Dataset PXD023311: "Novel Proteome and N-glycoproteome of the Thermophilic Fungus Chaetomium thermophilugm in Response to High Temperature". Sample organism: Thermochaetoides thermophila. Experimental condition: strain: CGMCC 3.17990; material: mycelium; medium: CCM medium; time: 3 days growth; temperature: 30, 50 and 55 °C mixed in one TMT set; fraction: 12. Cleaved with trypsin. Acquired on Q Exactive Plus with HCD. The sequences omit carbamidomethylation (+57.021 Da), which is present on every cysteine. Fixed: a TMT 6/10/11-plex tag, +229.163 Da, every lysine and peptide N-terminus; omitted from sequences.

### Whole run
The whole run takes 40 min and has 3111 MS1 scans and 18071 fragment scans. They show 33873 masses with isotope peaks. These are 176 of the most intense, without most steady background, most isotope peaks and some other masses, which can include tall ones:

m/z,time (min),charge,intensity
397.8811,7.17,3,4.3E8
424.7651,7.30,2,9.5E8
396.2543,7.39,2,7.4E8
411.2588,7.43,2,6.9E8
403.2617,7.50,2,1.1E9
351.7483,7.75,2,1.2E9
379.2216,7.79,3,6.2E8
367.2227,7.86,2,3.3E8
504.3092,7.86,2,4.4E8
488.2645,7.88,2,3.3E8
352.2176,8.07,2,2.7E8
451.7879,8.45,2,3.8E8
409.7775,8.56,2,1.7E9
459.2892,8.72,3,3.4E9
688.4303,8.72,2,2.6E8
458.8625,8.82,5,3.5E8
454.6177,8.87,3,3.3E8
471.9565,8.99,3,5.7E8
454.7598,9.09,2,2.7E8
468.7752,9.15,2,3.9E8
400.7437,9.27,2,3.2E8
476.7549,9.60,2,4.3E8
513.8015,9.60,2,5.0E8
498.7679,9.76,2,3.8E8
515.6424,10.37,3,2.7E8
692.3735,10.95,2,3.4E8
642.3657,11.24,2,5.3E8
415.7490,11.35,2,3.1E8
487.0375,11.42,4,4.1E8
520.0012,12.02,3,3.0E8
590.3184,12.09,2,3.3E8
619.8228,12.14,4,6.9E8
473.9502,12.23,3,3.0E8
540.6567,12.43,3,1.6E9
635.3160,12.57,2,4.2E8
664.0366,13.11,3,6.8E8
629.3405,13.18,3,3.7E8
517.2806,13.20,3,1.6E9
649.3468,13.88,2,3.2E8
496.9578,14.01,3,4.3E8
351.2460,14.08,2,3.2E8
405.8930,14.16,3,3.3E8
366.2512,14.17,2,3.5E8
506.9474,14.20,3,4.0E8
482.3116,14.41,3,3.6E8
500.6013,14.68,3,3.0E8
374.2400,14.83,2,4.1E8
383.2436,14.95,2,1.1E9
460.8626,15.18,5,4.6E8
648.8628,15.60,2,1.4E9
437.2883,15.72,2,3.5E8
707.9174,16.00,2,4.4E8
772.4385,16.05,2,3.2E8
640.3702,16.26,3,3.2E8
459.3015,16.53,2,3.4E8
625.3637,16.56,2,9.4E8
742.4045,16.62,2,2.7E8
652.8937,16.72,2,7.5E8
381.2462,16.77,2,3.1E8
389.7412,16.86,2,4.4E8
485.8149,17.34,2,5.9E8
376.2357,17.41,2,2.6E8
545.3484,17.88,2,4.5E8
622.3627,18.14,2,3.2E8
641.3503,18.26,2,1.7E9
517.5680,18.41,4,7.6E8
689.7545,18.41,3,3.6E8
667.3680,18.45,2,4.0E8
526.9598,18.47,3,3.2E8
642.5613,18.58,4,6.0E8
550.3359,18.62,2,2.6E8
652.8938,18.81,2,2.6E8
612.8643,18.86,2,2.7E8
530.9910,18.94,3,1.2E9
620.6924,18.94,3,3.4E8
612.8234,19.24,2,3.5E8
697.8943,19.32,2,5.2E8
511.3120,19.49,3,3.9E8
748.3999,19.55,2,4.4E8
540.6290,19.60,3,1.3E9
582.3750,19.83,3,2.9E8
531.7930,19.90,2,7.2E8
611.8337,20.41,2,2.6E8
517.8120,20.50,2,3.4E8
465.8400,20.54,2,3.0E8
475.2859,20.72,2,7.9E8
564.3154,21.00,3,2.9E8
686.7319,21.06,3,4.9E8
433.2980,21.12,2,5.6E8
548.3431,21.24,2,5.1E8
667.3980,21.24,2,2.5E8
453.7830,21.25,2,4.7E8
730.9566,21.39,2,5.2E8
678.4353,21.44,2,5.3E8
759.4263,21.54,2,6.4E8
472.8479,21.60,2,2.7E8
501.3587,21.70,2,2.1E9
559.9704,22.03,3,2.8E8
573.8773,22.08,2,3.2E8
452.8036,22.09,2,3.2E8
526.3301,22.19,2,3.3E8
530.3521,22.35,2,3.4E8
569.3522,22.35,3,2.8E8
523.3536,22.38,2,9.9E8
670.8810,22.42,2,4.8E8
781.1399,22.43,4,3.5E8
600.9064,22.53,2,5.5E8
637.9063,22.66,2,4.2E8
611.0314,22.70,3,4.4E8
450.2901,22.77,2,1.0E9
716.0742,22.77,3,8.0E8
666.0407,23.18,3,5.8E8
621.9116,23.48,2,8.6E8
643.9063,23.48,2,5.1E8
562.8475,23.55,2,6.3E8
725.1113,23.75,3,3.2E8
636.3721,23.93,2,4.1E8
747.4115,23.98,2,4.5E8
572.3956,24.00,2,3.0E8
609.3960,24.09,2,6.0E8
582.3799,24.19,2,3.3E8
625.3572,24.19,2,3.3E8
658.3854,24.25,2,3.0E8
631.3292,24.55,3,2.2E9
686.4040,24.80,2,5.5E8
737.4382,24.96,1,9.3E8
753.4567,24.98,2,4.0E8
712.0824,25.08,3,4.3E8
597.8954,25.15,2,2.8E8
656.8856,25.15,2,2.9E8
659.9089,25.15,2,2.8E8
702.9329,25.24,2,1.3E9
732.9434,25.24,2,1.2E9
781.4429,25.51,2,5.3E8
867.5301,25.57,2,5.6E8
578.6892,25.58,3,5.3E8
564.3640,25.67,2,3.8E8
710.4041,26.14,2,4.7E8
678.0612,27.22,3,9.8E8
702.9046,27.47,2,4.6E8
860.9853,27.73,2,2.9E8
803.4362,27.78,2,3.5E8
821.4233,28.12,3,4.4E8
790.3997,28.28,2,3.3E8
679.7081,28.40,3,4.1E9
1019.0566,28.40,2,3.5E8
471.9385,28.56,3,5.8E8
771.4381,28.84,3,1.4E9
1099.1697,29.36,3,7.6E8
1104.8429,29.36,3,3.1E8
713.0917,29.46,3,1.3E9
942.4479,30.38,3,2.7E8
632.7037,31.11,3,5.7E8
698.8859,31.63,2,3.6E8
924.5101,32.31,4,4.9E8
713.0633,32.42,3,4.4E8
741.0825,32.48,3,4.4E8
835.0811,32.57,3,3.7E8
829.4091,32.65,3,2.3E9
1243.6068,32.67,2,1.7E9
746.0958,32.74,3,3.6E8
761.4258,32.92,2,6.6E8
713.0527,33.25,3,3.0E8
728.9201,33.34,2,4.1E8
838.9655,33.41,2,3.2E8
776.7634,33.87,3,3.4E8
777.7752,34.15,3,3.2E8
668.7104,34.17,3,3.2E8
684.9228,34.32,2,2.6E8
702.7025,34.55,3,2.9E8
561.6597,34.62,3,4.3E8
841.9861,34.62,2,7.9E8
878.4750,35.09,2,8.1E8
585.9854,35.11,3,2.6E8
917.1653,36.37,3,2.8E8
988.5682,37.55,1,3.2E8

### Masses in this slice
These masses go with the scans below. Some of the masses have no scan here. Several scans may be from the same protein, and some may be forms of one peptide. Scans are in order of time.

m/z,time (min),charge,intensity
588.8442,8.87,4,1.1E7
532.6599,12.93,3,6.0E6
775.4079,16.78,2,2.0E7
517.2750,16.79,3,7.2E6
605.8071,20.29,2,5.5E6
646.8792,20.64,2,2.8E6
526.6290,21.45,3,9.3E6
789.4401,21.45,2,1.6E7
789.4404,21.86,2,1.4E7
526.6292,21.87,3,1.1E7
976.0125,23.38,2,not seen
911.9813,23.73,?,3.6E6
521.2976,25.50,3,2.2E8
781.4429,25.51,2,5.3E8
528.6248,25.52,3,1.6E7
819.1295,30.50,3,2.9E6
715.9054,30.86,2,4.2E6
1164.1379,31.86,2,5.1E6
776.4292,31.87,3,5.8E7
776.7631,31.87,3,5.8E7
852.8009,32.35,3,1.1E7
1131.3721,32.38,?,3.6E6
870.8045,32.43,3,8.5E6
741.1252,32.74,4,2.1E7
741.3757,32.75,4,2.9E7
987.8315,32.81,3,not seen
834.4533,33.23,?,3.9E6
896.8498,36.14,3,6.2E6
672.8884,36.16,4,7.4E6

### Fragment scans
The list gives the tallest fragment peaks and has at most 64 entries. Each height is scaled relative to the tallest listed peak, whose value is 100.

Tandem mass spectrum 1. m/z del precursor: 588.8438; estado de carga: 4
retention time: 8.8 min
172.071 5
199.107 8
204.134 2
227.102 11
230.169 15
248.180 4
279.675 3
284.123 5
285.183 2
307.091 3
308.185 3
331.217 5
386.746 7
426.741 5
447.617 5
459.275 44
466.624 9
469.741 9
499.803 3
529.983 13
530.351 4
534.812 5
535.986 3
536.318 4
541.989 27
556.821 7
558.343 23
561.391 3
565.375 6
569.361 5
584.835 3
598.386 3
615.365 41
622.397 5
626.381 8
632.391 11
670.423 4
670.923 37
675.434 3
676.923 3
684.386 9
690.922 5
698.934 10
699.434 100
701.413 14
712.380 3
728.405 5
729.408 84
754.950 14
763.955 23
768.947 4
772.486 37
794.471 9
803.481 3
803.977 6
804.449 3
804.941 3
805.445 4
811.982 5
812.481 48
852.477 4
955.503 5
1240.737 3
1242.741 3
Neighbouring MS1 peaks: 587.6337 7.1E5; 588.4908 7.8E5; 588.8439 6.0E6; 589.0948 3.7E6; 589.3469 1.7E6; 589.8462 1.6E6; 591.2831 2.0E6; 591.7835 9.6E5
Annotated peaks: none made
Best match: not identified

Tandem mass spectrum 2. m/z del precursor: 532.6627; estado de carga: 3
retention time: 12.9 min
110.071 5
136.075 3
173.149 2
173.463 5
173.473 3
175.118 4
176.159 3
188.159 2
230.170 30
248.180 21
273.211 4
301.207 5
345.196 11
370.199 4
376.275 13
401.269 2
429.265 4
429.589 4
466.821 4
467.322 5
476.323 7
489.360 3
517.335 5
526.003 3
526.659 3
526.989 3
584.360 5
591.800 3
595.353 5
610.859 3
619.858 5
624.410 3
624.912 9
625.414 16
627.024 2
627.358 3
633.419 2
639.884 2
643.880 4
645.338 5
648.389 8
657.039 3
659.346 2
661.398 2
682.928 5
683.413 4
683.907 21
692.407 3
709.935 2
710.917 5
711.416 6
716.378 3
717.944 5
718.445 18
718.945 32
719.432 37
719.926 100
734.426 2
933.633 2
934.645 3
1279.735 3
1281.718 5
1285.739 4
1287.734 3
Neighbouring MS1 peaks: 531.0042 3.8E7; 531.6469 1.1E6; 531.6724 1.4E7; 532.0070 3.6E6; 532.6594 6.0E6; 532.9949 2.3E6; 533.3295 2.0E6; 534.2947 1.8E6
Annotated peaks: 376.275 is y1, 476.323 is y4++, 584.360 is y6++, 648.389 is y7++, 301.207 is b1, 429.265 is b2, 645.338 is b4, 716.378 is b5, 610.859 is b7++, 933.633 is y4-H2O, 273.211 is a1, 401.269 is a2, 526.659 is precursor-H2O+++, 526.989 is precursor-NH3+++, 230.170 is cleaved tag
Best match: AQSEAFKK [medium, 65%]
From: Putative fatty acid binding protein (CTHT_0038410, G0S8K5, Chaetomium thermophilum), if the peptide is right

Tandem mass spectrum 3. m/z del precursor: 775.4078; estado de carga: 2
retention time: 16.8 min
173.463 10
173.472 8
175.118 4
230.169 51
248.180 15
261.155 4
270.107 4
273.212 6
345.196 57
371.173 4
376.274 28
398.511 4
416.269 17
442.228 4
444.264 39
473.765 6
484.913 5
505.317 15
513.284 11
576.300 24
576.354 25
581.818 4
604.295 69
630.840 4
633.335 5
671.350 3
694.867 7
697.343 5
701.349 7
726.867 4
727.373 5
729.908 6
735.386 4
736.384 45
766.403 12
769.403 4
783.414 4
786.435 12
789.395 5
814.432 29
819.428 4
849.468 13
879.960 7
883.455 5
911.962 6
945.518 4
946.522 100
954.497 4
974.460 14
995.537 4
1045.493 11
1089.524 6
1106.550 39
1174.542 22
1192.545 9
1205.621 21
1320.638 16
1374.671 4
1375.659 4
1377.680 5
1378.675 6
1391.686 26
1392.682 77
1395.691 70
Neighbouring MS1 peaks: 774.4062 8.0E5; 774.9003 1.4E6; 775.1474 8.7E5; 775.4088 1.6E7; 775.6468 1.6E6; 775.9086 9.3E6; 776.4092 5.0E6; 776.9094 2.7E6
Annotated peaks: 376.274 is y1, 505.317 is y2, 576.354 is y3, 736.384 is y4, 849.468 is y5, 946.522 is y6, 473.765 is y6++, 1106.550 is y7, 1205.621 is y8, 345.196 is b1, 444.264 is b2, 604.295 is b3, 701.349 is b4, 814.432 is b5, 974.460 is b6, 1045.493 is b7, 1174.542 is b8, 1089.524 is y7-NH3, 416.269 is a2, 576.300 is a3, 786.435 is a5, 766.403 is precursor-H2O++, 371.173 is CPI internal, 230.169 is cleaved tag
Best match: DVCPICAEK [high, 99%]
From: Ring finger-like protein (CTHT_0041320, G0SA81, Chaetomium thermophilum)

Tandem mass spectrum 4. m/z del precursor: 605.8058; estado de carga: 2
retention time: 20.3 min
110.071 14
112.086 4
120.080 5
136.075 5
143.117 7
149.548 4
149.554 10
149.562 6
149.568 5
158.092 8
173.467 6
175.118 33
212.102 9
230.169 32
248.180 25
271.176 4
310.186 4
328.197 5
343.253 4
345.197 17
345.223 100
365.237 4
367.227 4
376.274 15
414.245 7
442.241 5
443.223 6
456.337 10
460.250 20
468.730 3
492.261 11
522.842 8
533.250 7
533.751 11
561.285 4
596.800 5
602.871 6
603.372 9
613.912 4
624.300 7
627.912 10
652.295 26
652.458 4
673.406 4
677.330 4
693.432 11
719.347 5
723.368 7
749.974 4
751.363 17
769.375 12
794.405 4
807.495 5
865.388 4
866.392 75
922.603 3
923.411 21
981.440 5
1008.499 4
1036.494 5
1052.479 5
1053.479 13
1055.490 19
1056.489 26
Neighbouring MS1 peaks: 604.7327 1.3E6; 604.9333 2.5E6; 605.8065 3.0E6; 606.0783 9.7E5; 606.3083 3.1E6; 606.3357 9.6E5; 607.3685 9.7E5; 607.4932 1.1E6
Annotated peaks: 175.118 is y1, 345.223 is y3, 460.250 is y4, 719.347 is y6, 345.197 is b1, 492.261 is b2, 652.295 is b3, 751.363 is b4, 866.392 is b5, 923.411 is b6, 1036.494 is b7, 158.092 is y1-NH3, 271.176 is y2-NH3, 328.197 is y3-NH3, 442.241 is y4-H2O, 443.223 is y4-NH3, 624.300 is a3, 723.368 is a4, 1008.499 is a7, 596.800 is precursor-H2O++, 112.086 is imm R-NH3, 120.080 is imm F, 230.169 is cleaved tag
Best match: DFCVN(deam)GLR [high, 99%]
From: Putative aminotransferase class I and II family protein (CTHT_0036500, G0S7D8, Chaetomium thermophilum)

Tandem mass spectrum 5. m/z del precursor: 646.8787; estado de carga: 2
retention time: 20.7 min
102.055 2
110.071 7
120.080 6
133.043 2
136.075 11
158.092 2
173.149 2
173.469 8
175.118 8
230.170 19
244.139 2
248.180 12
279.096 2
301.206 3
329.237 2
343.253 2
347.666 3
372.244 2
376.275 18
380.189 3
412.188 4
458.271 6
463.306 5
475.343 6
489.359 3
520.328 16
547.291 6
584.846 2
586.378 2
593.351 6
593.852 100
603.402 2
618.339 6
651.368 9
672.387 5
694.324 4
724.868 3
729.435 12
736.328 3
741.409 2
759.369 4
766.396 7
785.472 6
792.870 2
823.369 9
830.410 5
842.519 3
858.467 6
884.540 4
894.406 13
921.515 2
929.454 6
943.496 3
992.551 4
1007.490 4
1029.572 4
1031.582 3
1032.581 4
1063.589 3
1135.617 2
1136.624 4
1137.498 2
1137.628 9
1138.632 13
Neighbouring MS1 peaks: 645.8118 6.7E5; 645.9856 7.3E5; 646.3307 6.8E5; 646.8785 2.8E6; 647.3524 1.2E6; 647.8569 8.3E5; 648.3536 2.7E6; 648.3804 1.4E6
Annotated peaks: 175.118 is y1, 921.515 is y9, 992.551 is y10, 301.206 is b1, 372.244 is b2, 672.387 is b6, 785.472 is b7, 884.540 is b8, 158.092 is y1-NH3, 244.139 is y2-H2O, 120.080 is imm F, 230.170 is cleaved tag
Best match: AAATGALVFSR [fairly high, 90%]
From: Nudix hydrolase domain-containing protein (CTHT_0071810, G0SFR2, Chaetomium thermophilum)

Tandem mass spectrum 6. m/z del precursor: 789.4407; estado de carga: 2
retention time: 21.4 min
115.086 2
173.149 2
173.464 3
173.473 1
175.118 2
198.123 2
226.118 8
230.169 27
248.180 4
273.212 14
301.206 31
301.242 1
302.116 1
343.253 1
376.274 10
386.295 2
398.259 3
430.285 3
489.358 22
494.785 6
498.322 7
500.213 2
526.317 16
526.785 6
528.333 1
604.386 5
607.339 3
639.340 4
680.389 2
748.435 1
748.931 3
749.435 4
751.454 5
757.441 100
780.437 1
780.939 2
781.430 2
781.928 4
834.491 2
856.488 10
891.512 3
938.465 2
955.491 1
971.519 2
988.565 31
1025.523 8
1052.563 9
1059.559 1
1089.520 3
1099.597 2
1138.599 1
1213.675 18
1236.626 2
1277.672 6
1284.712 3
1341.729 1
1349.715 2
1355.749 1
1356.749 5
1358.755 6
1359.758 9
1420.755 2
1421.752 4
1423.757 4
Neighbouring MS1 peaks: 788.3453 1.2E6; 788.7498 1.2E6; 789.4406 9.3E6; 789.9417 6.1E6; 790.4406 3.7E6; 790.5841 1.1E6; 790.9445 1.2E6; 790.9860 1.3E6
Annotated peaks: 376.274 is y1, 489.358 is y2, 604.386 is y3, 751.454 is y4, 1052.563 is y7, 526.785 is y7++, 1277.672 is y9, 639.340 is y9++, 301.206 is b1, 398.259 is b2, 526.317 is b3, 680.389 is b5, 1089.520 is b8, 834.491 is y5-CH4SO, 891.512 is y6-CH4SO, 988.565 is y7-CH4SO, 494.785 is y7-CH4SO++, 1213.675 is y9-CH4SO, 607.339 is y9-CH4SO++, 1025.523 is b8-CH4SO, 1138.599 is b9-CH4SO, 273.212 is a1, 498.322 is a3, 757.441 is precursor-CH4SO++, 780.437 is precursor-H2O++, 302.116 is PGM(ox) internal, 230.169 is cleaved tag, 780.939 is precursor-H2O++ M+1
Best match: APQPGM(ox)FDLK [high, 99%]
From: Putative fatty acid binding protein (CTHT_0038410, G0S8K5, Chaetomium thermophilum)

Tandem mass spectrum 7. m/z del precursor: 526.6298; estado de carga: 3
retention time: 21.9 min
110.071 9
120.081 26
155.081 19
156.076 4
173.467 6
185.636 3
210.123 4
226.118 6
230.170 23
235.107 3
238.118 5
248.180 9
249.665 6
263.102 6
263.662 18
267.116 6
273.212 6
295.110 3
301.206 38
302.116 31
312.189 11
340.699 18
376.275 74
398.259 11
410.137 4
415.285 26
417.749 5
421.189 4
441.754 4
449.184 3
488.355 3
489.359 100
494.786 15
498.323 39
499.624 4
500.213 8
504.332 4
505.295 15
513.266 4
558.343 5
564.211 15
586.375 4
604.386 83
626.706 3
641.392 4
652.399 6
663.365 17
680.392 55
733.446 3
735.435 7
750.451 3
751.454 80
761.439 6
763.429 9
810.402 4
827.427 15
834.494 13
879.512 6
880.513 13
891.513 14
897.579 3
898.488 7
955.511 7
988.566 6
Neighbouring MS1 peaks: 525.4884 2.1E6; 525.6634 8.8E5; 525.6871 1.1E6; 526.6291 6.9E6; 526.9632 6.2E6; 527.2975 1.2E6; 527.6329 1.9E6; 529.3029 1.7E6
The same neutral mass as scan 6, at another charge. Shared peaks include scan 6's b1, b2, b5, y1, y2, y3 and y4.
Annotated peaks: 376.275 is y1, 489.359 is y2, 604.386 is y3, 751.454 is y4, 898.488 is y5, 955.511 is y6, 301.206 is b1, 398.259 is b2, 680.392 is b5, 827.427 is b6, 586.375 is y3-H2O, 733.446 is y4-H2O, 834.494 is y5-CH4SO, 891.513 is y6-CH4SO, 988.566 is y7-CH4SO, 663.365 is b5-NH3, 763.429 is b6-CH4SO, 810.402 is b6-NH3, 273.212 is a1, 498.323 is a3, 652.399 is a5, 505.295 is precursor-CH4SO+++, 155.081 is PG internal, 226.118 is PQ internal, 235.107 is FD-CO internal, 263.102 is FD internal, 267.116 is M(ox)F-CO internal, 295.110 is M(ox)F internal, 302.116 is PGM(ox) internal, 410.137 is M(ox)FD internal, 449.184 is PGM(ox)F internal, 564.211 is PGM(ox)FD internal, 120.081 is imm F, 230.170 is cleaved tag
Best match: APQPGM(ox)FDLK [high, 99%]
From: Putative fatty acid binding protein (CTHT_0038410, G0S8K5, Chaetomium thermophilum)

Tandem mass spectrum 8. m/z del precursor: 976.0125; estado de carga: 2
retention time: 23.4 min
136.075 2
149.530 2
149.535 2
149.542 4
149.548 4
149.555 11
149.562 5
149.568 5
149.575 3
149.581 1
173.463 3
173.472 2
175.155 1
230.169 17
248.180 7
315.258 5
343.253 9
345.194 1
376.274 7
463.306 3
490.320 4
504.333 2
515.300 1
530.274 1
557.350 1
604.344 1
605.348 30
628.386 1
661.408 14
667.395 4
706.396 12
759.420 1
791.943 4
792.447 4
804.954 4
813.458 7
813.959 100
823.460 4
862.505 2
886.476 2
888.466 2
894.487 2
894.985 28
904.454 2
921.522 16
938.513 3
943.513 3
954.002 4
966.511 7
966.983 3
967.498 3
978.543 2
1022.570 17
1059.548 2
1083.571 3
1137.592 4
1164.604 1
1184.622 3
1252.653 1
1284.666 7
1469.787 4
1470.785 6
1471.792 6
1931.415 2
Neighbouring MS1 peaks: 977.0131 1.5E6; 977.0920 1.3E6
Annotated peaks: none made
Best match: no reliable match

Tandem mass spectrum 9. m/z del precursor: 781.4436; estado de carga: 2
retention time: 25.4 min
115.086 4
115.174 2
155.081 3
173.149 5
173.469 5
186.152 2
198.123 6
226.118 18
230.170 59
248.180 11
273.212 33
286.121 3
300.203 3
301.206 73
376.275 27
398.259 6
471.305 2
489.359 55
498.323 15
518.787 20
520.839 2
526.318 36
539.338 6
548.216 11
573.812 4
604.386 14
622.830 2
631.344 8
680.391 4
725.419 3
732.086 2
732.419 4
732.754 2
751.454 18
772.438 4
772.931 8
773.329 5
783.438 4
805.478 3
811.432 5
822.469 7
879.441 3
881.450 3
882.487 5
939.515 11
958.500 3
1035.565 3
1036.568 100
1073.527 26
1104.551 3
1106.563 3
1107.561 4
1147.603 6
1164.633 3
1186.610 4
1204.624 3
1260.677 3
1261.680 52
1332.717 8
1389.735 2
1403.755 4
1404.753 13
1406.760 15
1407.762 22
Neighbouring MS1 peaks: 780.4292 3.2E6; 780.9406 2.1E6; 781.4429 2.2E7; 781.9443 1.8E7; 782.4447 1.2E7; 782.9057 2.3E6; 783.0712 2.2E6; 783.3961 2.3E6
Compared with scan 6, the neutral mass is about 15.99 Da lighter. The peaks in common include scan 6's b1, b2, b3, b5, y1, y2, y3 and y4. Shifted by that mass, divided by the ion's charge: scan 6's b8 to 1073.527, y7 to 1036.568, y7++ to 518.787, y9 to 1261.680, y9++ to 631.344.
Annotated peaks: 376.275 is y1, 489.359 is y2, 604.386 is y3, 751.454 is y4, 882.487 is y5, 939.515 is y6, 1036.568 is y7, 518.787 is y7++, 1164.633 is y8, 1261.680 is y9, 631.344 is y9++, 301.206 is b1, 398.259 is b2, 526.318 is b3, 680.391 is b5, 811.432 is b6, 958.500 is b7, 1073.527 is b8, 1186.610 is b9, 1147.603 is y8-NH3, 573.812 is y8-H2O++, 622.830 is y9-NH3++, 273.212 is a1, 498.323 is a3, 783.438 is a6, 772.438 is precursor-H2O++, 772.931 is precursor-NH3++, 155.081 is PG internal, 198.123 is PQ-CO internal, 226.118 is PQ internal, 286.121 is PGM internal, 548.216 is PGMFD internal, 230.170 is cleaved tag
Best match: APQPGMFDLK [high, 99%]
From: Putative fatty acid binding protein (CTHT_0038410, G0S8K5, Chaetomium thermophilum)

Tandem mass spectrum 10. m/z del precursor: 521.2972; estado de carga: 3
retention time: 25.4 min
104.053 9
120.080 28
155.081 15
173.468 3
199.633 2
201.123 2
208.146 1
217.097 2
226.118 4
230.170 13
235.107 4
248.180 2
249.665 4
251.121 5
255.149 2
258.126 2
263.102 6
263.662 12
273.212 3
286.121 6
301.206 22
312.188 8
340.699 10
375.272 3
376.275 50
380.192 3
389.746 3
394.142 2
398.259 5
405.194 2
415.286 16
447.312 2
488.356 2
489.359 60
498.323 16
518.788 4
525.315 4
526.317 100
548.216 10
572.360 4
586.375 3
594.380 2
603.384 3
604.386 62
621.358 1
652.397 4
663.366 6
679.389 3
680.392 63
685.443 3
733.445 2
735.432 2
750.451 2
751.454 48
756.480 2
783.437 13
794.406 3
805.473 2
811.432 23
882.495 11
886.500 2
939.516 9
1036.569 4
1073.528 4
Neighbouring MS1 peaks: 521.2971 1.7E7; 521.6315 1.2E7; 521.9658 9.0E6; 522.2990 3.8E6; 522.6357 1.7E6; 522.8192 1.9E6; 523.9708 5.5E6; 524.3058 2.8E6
Same neutral mass as scan 9, in a different charge state and at about the same time. Recurring here: scan 9's y1, y2, y3, y4, y5, y6, y7 and y7++.
Annotated peaks: 376.275 is y1, 489.359 is y2, 604.386 is y3, 751.454 is y4, 882.495 is y5, 939.516 is y6, 1036.569 is y7, 518.788 is y7++, 301.206 is b1, 398.259 is b2, 526.317 is b3, 680.392 is b5, 811.432 is b6, 1073.528 is b8, 586.375 is y3-H2O, 733.445 is y4-H2O, 663.366 is b5-NH3, 794.406 is b6-NH3, 273.212 is a1, 498.323 is a3, 652.397 is a5, 783.437 is a6, 155.081 is PG internal, 226.118 is PQ internal, 235.107 is FD-CO internal, 263.102 is FD internal, 286.121 is PGM internal, 380.192 is PQPG internal, 394.142 is MFD internal, 548.216 is PGMFD internal, 104.053 is imm M, 120.080 is imm F, 230.170 is cleaved tag
Best match: APQPGMFDLK [high, 99%]
From: Putative fatty acid binding protein (CTHT_0038410, G0S8K5, Chaetomium thermophilum)

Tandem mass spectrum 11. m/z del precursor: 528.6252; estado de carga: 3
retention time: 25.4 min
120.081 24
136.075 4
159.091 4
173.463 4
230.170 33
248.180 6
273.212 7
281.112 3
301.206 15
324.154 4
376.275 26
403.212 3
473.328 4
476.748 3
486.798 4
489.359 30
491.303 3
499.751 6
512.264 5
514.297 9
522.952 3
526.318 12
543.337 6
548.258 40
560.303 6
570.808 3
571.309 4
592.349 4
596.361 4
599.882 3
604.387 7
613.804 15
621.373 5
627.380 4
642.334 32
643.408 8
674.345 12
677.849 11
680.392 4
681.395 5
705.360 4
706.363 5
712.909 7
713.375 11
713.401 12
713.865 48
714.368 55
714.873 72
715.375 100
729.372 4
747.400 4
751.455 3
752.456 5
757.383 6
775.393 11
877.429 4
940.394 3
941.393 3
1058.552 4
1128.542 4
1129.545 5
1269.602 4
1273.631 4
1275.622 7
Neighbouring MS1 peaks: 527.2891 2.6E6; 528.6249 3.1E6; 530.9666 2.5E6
Annotated peaks: none made
Best match: no reliable match

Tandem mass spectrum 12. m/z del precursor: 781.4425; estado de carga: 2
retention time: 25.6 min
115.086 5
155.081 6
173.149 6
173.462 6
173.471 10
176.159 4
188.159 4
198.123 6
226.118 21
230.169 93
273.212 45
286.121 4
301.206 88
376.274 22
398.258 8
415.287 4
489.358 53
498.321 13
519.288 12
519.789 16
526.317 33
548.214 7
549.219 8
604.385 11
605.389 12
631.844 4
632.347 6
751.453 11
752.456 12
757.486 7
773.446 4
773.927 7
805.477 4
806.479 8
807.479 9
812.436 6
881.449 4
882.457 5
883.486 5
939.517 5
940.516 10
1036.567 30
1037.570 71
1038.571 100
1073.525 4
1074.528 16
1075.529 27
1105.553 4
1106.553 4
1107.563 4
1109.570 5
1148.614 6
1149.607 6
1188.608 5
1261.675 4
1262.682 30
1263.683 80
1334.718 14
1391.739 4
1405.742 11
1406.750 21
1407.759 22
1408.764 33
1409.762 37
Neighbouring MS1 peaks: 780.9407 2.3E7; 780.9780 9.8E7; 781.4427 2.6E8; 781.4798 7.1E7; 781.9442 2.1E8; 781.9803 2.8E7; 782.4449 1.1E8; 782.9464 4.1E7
The same neutral mass as scan 10, in a different charge state and at about the same time. Shared peaks include scan 10's b3, b8, y1, y2, y3, y4, y6 and y7.
Annotated peaks: 376.274 is y1, 489.358 is y2, 604.385 is y3, 751.453 is y4, 939.517 is y6, 1036.567 is y7, 1261.675 is y9, 301.206 is b1, 398.258 is b2, 526.317 is b3, 1073.525 is b8, 273.212 is a1, 498.321 is a3, 286.121 is PGM internal, 548.214 is PGMFD internal, 230.169 is cleaved tag
Best match: APQPGMFDLK [high, 99%]
From: Putative fatty acid binding protein (CTHT_0038410, G0S8K5, Chaetomium thermophilum)

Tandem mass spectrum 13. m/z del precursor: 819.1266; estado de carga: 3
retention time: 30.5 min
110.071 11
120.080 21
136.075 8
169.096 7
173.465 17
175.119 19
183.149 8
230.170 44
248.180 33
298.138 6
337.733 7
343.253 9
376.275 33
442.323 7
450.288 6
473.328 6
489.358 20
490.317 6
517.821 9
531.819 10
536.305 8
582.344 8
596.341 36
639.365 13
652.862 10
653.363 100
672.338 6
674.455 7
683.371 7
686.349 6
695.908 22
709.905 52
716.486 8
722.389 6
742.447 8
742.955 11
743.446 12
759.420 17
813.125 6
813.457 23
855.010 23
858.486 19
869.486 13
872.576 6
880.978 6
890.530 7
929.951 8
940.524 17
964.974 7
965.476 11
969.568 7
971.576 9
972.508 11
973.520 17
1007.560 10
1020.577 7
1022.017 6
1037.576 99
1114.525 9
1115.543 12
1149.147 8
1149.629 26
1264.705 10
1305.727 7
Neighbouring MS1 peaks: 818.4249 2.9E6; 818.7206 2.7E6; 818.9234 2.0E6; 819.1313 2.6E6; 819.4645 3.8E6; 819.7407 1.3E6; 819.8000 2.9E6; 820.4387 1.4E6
Annotated peaks: 175.119 is y1, 869.486 is y7, 940.524 is y8, 1037.576 is y9, 1264.705 is y11, 674.455 is b2, 337.733 is b2++, 450.288 is b4++, 531.819 is b5++, 596.341 is b6++, 1305.727 is b7, 653.363 is b7++, 709.905 is b8++, 880.978 is b12++, 813.125 is precursor-H2O+++, 813.457 is precursor-NH3+++, 169.096 is PA internal, 120.080 is imm F, 136.075 is imm Y, 230.170 is cleaved tag
Best match: SKPQYENLPASSFLFLR [high, 99%]
From: Exo-beta-1,3-glucanase-like protein (CTHT_0043120, G0SAQ5, Chaetomium thermophilum)

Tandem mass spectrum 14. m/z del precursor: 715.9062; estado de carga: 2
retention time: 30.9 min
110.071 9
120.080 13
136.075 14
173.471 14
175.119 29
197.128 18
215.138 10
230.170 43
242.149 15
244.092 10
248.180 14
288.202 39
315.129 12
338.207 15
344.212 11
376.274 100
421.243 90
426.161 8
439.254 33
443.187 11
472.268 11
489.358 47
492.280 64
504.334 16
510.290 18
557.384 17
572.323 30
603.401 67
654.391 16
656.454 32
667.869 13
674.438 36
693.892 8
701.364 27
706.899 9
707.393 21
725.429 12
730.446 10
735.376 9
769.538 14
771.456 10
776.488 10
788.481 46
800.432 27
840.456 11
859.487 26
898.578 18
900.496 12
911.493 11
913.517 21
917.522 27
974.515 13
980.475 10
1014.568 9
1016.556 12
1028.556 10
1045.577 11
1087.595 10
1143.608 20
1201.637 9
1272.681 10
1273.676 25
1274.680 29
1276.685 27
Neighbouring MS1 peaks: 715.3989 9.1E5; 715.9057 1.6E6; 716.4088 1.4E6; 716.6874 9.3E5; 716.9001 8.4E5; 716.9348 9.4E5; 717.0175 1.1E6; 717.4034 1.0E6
Annotated peaks: 175.119 is y1, 288.202 is y2, 730.446 is y6, 859.487 is y7, 974.515 is y8, 1087.595 is y9, 344.212 is b1, 572.323 is b3, 701.364 is b4, 800.432 is b5, 913.517 is b6, 1014.568 is b7, 1143.608 is b8, 421.243 is y7-H2O++, 706.899 is precursor-H2O++, 707.393 is precursor-NH3++, 230.170 is cleaved tag
Best match: NIDEVLTELR [high, 99%]
From: AP complex subunit beta (CTHT_0039490, G0S4A6, Chaetomium thermophilum)

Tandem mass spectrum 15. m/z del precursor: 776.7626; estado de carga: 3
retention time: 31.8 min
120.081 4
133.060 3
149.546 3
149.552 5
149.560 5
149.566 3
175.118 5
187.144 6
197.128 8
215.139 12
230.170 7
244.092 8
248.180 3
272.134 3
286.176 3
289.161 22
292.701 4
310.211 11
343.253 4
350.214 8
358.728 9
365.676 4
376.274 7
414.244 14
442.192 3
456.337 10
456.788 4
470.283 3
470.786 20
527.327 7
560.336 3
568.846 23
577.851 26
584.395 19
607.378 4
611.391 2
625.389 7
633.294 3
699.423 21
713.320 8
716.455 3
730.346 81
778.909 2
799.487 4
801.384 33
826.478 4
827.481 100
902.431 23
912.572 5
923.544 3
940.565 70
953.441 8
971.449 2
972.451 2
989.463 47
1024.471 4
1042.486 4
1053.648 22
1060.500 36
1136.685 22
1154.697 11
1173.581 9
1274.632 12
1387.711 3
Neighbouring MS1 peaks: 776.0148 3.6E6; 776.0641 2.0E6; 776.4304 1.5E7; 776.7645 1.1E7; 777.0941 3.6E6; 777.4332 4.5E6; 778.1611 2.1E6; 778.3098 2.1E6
Annotated peaks: 175.118 is y1, 289.161 is y2, 633.294 is y5, 730.346 is y6, 365.676 is y6++, 801.384 is y7, 902.431 is y8, 989.463 is y9, 1060.500 is y10, 1173.581 is y11, 1274.632 is y12, 1387.711 is y13, 343.253 is b1, 456.337 is b2, 584.395 is b3, 699.423 is b4, 827.481 is b5, 940.565 is b6, 1053.648 is b7, 1154.697 is b8, 272.134 is y2-NH3, 713.320 is y6-NH3, 971.449 is y9-H2O, 1042.486 is y10-H2O, 923.544 is b6-NH3, 1136.685 is b8-H2O, 799.487 is a5, 912.572 is a6, 187.144 is IT-CO internal, 197.128 is IT-H2O internal, 215.139 is IT internal, 244.092 is QD internal, 286.176 is TLA internal, 442.192 is PTQD internal, 230.170 is cleaved tag, 972.451 is y9-H2O M+1
Best match: LLQDQIITLASTAPTQDNR picked at isotope +1 [high, 99%]
From: Ring finger-like protein (CTHT_0041320, G0SA81, Chaetomium thermophilum)

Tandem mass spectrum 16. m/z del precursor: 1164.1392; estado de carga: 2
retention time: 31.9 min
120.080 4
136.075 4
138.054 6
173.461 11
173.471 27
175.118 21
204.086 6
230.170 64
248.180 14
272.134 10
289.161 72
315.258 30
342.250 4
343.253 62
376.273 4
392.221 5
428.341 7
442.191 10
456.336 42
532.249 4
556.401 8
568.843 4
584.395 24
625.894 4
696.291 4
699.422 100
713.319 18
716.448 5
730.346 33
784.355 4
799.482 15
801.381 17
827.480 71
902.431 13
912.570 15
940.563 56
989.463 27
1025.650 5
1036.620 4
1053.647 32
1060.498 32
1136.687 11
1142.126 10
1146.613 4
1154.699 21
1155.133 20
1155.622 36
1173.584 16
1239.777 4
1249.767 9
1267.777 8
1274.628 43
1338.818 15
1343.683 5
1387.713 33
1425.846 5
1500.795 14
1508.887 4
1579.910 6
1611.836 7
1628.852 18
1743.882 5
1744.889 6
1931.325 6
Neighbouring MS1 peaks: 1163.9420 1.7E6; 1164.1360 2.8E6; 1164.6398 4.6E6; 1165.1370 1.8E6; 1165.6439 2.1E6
Annotated peaks: 175.118 is y1, 289.161 is y2, 532.249 is y4, 730.346 is y6, 801.381 is y7, 902.431 is y8, 989.463 is y9, 1060.498 is y10, 1173.584 is y11, 1274.628 is y12, 1387.713 is y13, 1500.795 is y14, 1628.852 is y15, 1743.882 is y16, 343.253 is b1, 456.336 is b2, 584.395 is b3, 699.422 is b4, 827.480 is b5, 940.563 is b6, 1053.647 is b7, 1154.699 is b8, 1267.777 is b9, 1338.818 is b10, 1425.846 is b11, 272.134 is y2-NH3, 713.319 is y6-NH3, 784.355 is y7-NH3, 1611.836 is y15-NH3, 1036.620 is b7-NH3, 1136.687 is b8-H2O, 1249.767 is b9-H2O, 1508.887 is b12-H2O, 1579.910 is b13-H2O, 315.258 is a1, 428.341 is a2, 556.401 is a3, 799.482 is a5, 912.570 is a6, 1025.650 is a7, 1239.777 is a9, 1155.133 is precursor-H2O++, 1155.622 is precursor-NH3++, 442.191 is PTQD internal, 230.170 is cleaved tag, 1744.889 is y16 M+1
Best match: LLQDQIITLASTAPTQDNR [high, 99%]
From: Ring finger-like protein (CTHT_0041320, G0SA81, Chaetomium thermophilum)

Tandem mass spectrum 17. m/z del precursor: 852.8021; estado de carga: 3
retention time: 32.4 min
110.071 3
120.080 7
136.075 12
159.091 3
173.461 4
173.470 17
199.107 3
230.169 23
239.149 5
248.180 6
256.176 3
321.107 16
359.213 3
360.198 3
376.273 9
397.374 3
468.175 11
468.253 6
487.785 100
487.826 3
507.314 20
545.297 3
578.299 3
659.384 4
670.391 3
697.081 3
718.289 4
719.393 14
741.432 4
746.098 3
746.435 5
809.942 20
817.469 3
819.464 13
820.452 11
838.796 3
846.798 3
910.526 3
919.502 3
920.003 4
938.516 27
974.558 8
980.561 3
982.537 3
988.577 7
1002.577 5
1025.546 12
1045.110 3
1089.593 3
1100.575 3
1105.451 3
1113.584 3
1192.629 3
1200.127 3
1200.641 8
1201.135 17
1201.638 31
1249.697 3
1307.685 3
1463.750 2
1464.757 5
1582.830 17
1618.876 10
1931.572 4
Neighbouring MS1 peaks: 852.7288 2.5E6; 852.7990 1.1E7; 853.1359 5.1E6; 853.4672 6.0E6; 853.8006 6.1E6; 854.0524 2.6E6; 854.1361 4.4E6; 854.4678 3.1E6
Annotated peaks: none made
Best match: no confident match

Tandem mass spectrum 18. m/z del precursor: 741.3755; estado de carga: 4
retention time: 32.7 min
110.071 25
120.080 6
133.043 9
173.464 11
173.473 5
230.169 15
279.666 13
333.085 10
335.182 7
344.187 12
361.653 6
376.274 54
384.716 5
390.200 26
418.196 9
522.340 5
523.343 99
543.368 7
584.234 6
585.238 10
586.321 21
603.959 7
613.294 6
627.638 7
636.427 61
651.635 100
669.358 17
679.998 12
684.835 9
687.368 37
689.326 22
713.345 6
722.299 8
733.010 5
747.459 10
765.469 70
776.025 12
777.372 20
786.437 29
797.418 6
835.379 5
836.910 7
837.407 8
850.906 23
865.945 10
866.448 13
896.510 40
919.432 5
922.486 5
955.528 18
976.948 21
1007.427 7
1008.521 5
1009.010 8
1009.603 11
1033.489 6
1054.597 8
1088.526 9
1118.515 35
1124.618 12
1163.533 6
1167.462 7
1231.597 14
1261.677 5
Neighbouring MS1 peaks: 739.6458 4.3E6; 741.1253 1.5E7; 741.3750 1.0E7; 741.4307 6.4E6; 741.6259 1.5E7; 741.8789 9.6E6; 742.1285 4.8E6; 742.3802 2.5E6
Annotated peaks: 376.274 is y1, 523.343 is y2, 636.427 is y3, 765.469 is y4, 896.510 is y5, 1124.618 is y7, 1261.677 is y8, 797.418 is y11++, 865.945 is y12++, 922.486 is y13++, 1008.521 is y15++, 1088.526 is y16++, 390.200 is b1, 586.321 is b3, 687.368 is b4, 786.437 is b5, 1118.515 is b8, 1231.597 is b9, 684.835 is b10++, 713.345 is b11++, 777.372 is b12++, 850.906 is b13++, 919.432 is b14++, 613.294 is b14+++, 976.948 is b15++, 651.635 is b15+++, 1033.489 is b16++, 689.326 is b16+++, 733.010 is b17+++, 1163.533 is b18++, 776.025 is b18+++, 747.459 is y4-H2O, 669.358 is b4-H2O, 333.085 is CGD internal, 110.071 is imm H, 120.080 is imm F, 133.043 is imm C(cam), 230.169 is cleaved tag, 866.448 is y12++ M+1
Best match: CPVTVCGDIHGQFHDLMELFK picked at isotope +1 [high, 99%]
From: Serine/threonine-protein phosphatase (CTHT_0034640, G0S6E6, Chaetomium thermophilum)

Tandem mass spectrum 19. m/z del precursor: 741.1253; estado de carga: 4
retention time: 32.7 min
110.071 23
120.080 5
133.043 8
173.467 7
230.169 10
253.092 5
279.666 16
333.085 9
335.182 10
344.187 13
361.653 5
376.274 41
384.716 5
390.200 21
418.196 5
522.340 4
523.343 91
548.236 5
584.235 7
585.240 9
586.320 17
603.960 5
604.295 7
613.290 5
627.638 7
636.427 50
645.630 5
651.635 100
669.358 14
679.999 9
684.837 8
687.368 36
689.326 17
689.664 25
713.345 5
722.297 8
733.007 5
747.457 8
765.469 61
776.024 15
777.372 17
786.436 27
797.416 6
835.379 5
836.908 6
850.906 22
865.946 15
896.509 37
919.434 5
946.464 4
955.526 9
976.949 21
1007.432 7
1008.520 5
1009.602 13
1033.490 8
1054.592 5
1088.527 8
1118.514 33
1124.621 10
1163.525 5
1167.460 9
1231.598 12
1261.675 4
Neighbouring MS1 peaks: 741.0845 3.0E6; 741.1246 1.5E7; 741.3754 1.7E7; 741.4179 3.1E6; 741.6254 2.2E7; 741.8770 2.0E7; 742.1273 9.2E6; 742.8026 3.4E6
Annotated peaks: 376.274 is y1, 523.343 is y2, 636.427 is y3, 765.469 is y4, 896.509 is y5, 1009.602 is y6, 1124.621 is y7, 1261.675 is y8, 797.416 is y11++, 865.946 is y12++, 1008.520 is y15++, 1088.527 is y16++, 390.200 is b1, 586.320 is b3, 687.368 is b4, 786.436 is b5, 946.464 is b6, 1118.514 is b8, 1231.598 is b9, 684.837 is b10++, 713.345 is b11++, 777.372 is b12++, 850.906 is b13++, 919.434 is b14++, 613.290 is b14+++, 976.949 is b15++, 651.635 is b15+++, 1033.490 is b16++, 689.326 is b16+++, 733.007 is b17+++, 1163.525 is b18++, 776.024 is b18+++, 747.457 is y4-H2O, 669.358 is b4-H2O, 253.092 is HD internal, 333.085 is CGD internal, 110.071 is imm H, 120.080 is imm F, 133.043 is imm C(cam), 230.169 is cleaved tag, 689.664 is b16+++ M+1
Best match: CPVTVCGDIHGQFHDLMELFK [high, 99%]
From: Serine/threonine-protein phosphatase (CTHT_0034640, G0S6E6, Chaetomium thermophilum)

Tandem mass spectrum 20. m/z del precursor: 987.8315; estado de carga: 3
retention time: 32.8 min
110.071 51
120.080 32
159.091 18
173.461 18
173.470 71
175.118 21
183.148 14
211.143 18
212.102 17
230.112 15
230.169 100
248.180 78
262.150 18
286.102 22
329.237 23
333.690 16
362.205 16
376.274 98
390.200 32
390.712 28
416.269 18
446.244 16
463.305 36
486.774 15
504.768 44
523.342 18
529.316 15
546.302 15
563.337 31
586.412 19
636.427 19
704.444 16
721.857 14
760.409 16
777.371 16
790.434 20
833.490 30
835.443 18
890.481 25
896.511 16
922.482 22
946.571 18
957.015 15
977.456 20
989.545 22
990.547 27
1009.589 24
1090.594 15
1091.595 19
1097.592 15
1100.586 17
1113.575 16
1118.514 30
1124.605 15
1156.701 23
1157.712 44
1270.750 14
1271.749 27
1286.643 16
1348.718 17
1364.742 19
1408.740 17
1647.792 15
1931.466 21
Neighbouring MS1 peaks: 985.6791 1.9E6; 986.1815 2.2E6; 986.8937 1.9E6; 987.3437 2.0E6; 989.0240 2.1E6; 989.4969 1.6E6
The same neutral mass as scan 19, in a different charge state and at about the same time. Shared peaks include that scan's b8, b12++, y1, y2, y3, y5, y6 and y7.
Annotated peaks: 376.274 is y1, 523.342 is y2, 636.427 is y3, 896.511 is y5, 1009.589 is y6, 1124.605 is y7, 1408.740 is y9, 922.482 is y13++, 1286.643 is y20++, 390.200 is b1, 1118.514 is b8, 777.371 is b12++, 362.205 is a1, 110.071 is imm H, 120.080 is imm F, 230.169 is cleaved tag
Best match: CPVTVCGDIHGQFHDLMELFK [fairly high, 90%]
From: Serine/threonine-protein phosphatase (CTHT_0034640, G0S6E6, Chaetomium thermophilum)

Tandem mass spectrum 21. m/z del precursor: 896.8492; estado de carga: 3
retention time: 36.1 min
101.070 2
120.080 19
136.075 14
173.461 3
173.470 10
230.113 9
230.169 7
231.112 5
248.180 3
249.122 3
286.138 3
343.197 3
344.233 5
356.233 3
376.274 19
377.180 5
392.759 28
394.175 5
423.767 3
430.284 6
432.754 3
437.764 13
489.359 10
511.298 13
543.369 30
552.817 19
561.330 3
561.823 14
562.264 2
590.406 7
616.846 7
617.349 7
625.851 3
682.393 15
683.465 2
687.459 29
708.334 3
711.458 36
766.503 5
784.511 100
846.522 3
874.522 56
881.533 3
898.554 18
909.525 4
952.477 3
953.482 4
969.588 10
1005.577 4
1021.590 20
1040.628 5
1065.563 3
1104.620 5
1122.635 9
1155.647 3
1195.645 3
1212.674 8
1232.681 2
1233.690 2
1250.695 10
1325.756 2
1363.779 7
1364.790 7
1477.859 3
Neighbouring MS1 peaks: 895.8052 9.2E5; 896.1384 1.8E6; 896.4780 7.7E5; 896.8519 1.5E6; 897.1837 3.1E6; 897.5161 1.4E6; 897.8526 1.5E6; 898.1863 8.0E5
Annotated peaks: 376.274 is y1, 489.359 is y2, 590.406 is y3, 687.459 is y4, 344.233 is y4++, 784.511 is y5, 392.759 is y5++, 898.554 is y6, 969.588 is y7, 1040.628 is y8, 1155.647 is y9, 1212.674 is y10, 1325.756 is y11, 430.284 is b2, 543.369 is b3, 711.458 is b5, 874.522 is b6, 1021.590 is b7, 1122.635 is b8, 1250.695 is b9, 1363.779 is b10, 766.503 is y5-H2O, 881.533 is y6-NH3, 1195.645 is y10-NH3, 1104.620 is b8-H2O, 1232.681 is b9-H2O, 683.465 is a5, 846.522 is a6, 230.113 is TQ internal, 231.112 is FT-H2O internal, 249.122 is FT internal, 286.138 is IGD internal, 343.197 is TQL internal, 377.180 is FTQ internal, 708.334 is PAYFTQ internal, 101.070 is imm Q, 120.080 is imm F, 136.075 is imm Y, 230.169 is cleaved tag, 1233.690 is b9-H2O M+1, 1364.790 is b10 M+1
Best match: SILPAYFTQLIGDAANPPTLK [high, 99%]
From: Exo-beta-1,3-glucanase-like protein (CTHT_0043120, G0SAQ5, Chaetomium thermophilum)

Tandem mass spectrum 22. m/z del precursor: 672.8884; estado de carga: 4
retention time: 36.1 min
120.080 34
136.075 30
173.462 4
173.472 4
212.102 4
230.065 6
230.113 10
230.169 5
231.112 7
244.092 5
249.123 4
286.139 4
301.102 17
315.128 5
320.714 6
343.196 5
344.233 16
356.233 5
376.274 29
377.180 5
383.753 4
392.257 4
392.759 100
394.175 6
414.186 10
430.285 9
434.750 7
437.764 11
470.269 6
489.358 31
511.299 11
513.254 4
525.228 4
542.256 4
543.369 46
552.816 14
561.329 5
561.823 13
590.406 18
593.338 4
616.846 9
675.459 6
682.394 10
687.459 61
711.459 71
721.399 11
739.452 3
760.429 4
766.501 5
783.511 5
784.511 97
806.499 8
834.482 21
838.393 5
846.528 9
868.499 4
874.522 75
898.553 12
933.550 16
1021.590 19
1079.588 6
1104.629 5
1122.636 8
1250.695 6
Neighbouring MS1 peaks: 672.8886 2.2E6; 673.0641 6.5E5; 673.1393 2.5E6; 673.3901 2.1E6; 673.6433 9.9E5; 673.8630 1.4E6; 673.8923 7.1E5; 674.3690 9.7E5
Same neutral mass as scan 21, at another charge and at about the same time. Recurring here: scan 21's y1, y2, y3, y4, y4++, y5, y5++ and y6.
Annotated peaks: 376.274 is y1, 489.358 is y2, 590.406 is y3, 687.459 is y4, 344.233 is y4++, 784.511 is y5, 392.759 is y5++, 898.553 is y6, 834.482 is y14++, 430.285 is b2, 543.369 is b3, 711.459 is b5, 874.522 is b6, 1021.590 is b7, 1122.636 is b8, 1250.695 is b9, 766.501 is y5-H2O, 383.753 is y5-H2O++, 1104.629 is b8-H2O, 846.528 is a6, 212.102 is NP internal, 230.113 is TQ internal, 231.112 is FT-H2O internal, 244.092 is GDA internal, 249.123 is FT internal, 286.139 is IGD internal, 315.128 is GDAA internal, 343.196 is TQL internal, 377.180 is FTQ internal, 120.080 is imm F, 136.075 is imm Y, 230.169 is cleaved tag
Best match: SILPAYFTQLIGDAANPPTLK [high, 99%]
From: Exo-beta-1,3-glucanase-like protein (CTHT_0043120, G0SAQ5, Chaetomium thermophilum)

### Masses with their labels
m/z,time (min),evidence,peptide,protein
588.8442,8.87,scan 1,unknown,-
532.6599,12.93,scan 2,AQSEAFKK (uncertain),"Putative fatty acid binding protein (G0S8K5), if the peptide is right"
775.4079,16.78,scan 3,DVCPICAEK,Ring finger-like protein (G0SA81)
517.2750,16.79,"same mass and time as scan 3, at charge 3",DVCPICAEK,Ring finger-like protein (G0SA81)
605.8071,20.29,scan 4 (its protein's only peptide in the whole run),DFCVN(deam)GLR,Putative aminotransferase class I and II family protein (G0S7D8) (rests on one peptide)
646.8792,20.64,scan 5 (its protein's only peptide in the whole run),AAATGALVFSR,Nudix hydrolase domain-containing protein (G0SFR2) (rests on one peptide)
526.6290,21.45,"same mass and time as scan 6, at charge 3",APQPGM(ox)FDLK,Putative fatty acid binding protein (G0S8K5)
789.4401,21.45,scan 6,APQPGM(ox)FDLK,Putative fatty acid binding protein (G0S8K5)
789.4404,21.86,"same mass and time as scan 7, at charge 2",APQPGM(ox)FDLK,Putative fatty acid binding protein (G0S8K5)
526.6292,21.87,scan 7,APQPGM(ox)FDLK,Putative fatty acid binding protein (G0S8K5)
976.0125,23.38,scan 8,unknown,-
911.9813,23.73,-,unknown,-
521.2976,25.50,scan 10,APQPGMFDLK,Putative fatty acid binding protein (G0S8K5)
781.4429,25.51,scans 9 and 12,APQPGMFDLK,Putative fatty acid binding protein (G0S8K5)
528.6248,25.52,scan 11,unknown,-
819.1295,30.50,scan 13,SKPQYENLPASSFLFLR,"Exo-beta-1,3-glucanase-like protein (G0SAQ5)"
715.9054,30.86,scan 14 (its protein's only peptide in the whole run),NIDEVLTELR,AP complex subunit beta (G0S4A6) (rests on one peptide)
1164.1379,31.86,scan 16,LLQDQIITLASTAPTQDNR,Ring finger-like protein (G0SA81)
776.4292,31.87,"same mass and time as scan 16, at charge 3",LLQDQIITLASTAPTQDNR,Ring finger-like protein (G0SA81)
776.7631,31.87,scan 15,LLQDQIITLASTAPTQDNR picked at isotope +1,Ring finger-like protein (G0SA81)
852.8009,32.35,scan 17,unknown,-
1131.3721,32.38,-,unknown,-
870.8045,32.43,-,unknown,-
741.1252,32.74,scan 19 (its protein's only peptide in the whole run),CPVTVCGDIHGQFHDLMELFK,Serine/threonine-protein phosphatase (G0S6E6) (rests on one peptide)
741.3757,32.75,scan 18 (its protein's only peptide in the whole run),CPVTVCGDIHGQFHDLMELFK picked at isotope +1,Serine/threonine-protein phosphatase (G0S6E6) (rests on one peptide)
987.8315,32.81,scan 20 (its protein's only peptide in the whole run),CPVTVCGDIHGQFHDLMELFK,Serine/threonine-protein phosphatase (G0S6E6) (rests on one peptide)
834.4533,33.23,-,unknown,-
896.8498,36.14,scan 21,SILPAYFTQLIGDAANPPTLK,"Exo-beta-1,3-glucanase-like protein (G0SAQ5)"
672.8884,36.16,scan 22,SILPAYFTQLIGDAANPPTLK,"Exo-beta-1,3-glucanase-like protein (G0SAQ5)"

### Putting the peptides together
- Scans 3, 15 and 16: 2 peptides of Ring finger-like protein (CTHT_0041320, G0SA81, Chaetomium thermophilum). These scans cover residues 43-61 and 111-119 of its 184 residues.
- Scans 13, 21 and 22: 2 peptides of Exo-beta-1,3-glucanase-like protein (CTHT_0043120, G0SAQ5, Chaetomium thermophilum). These scans cover residues 32-52 and 312-328 of its 700 residues.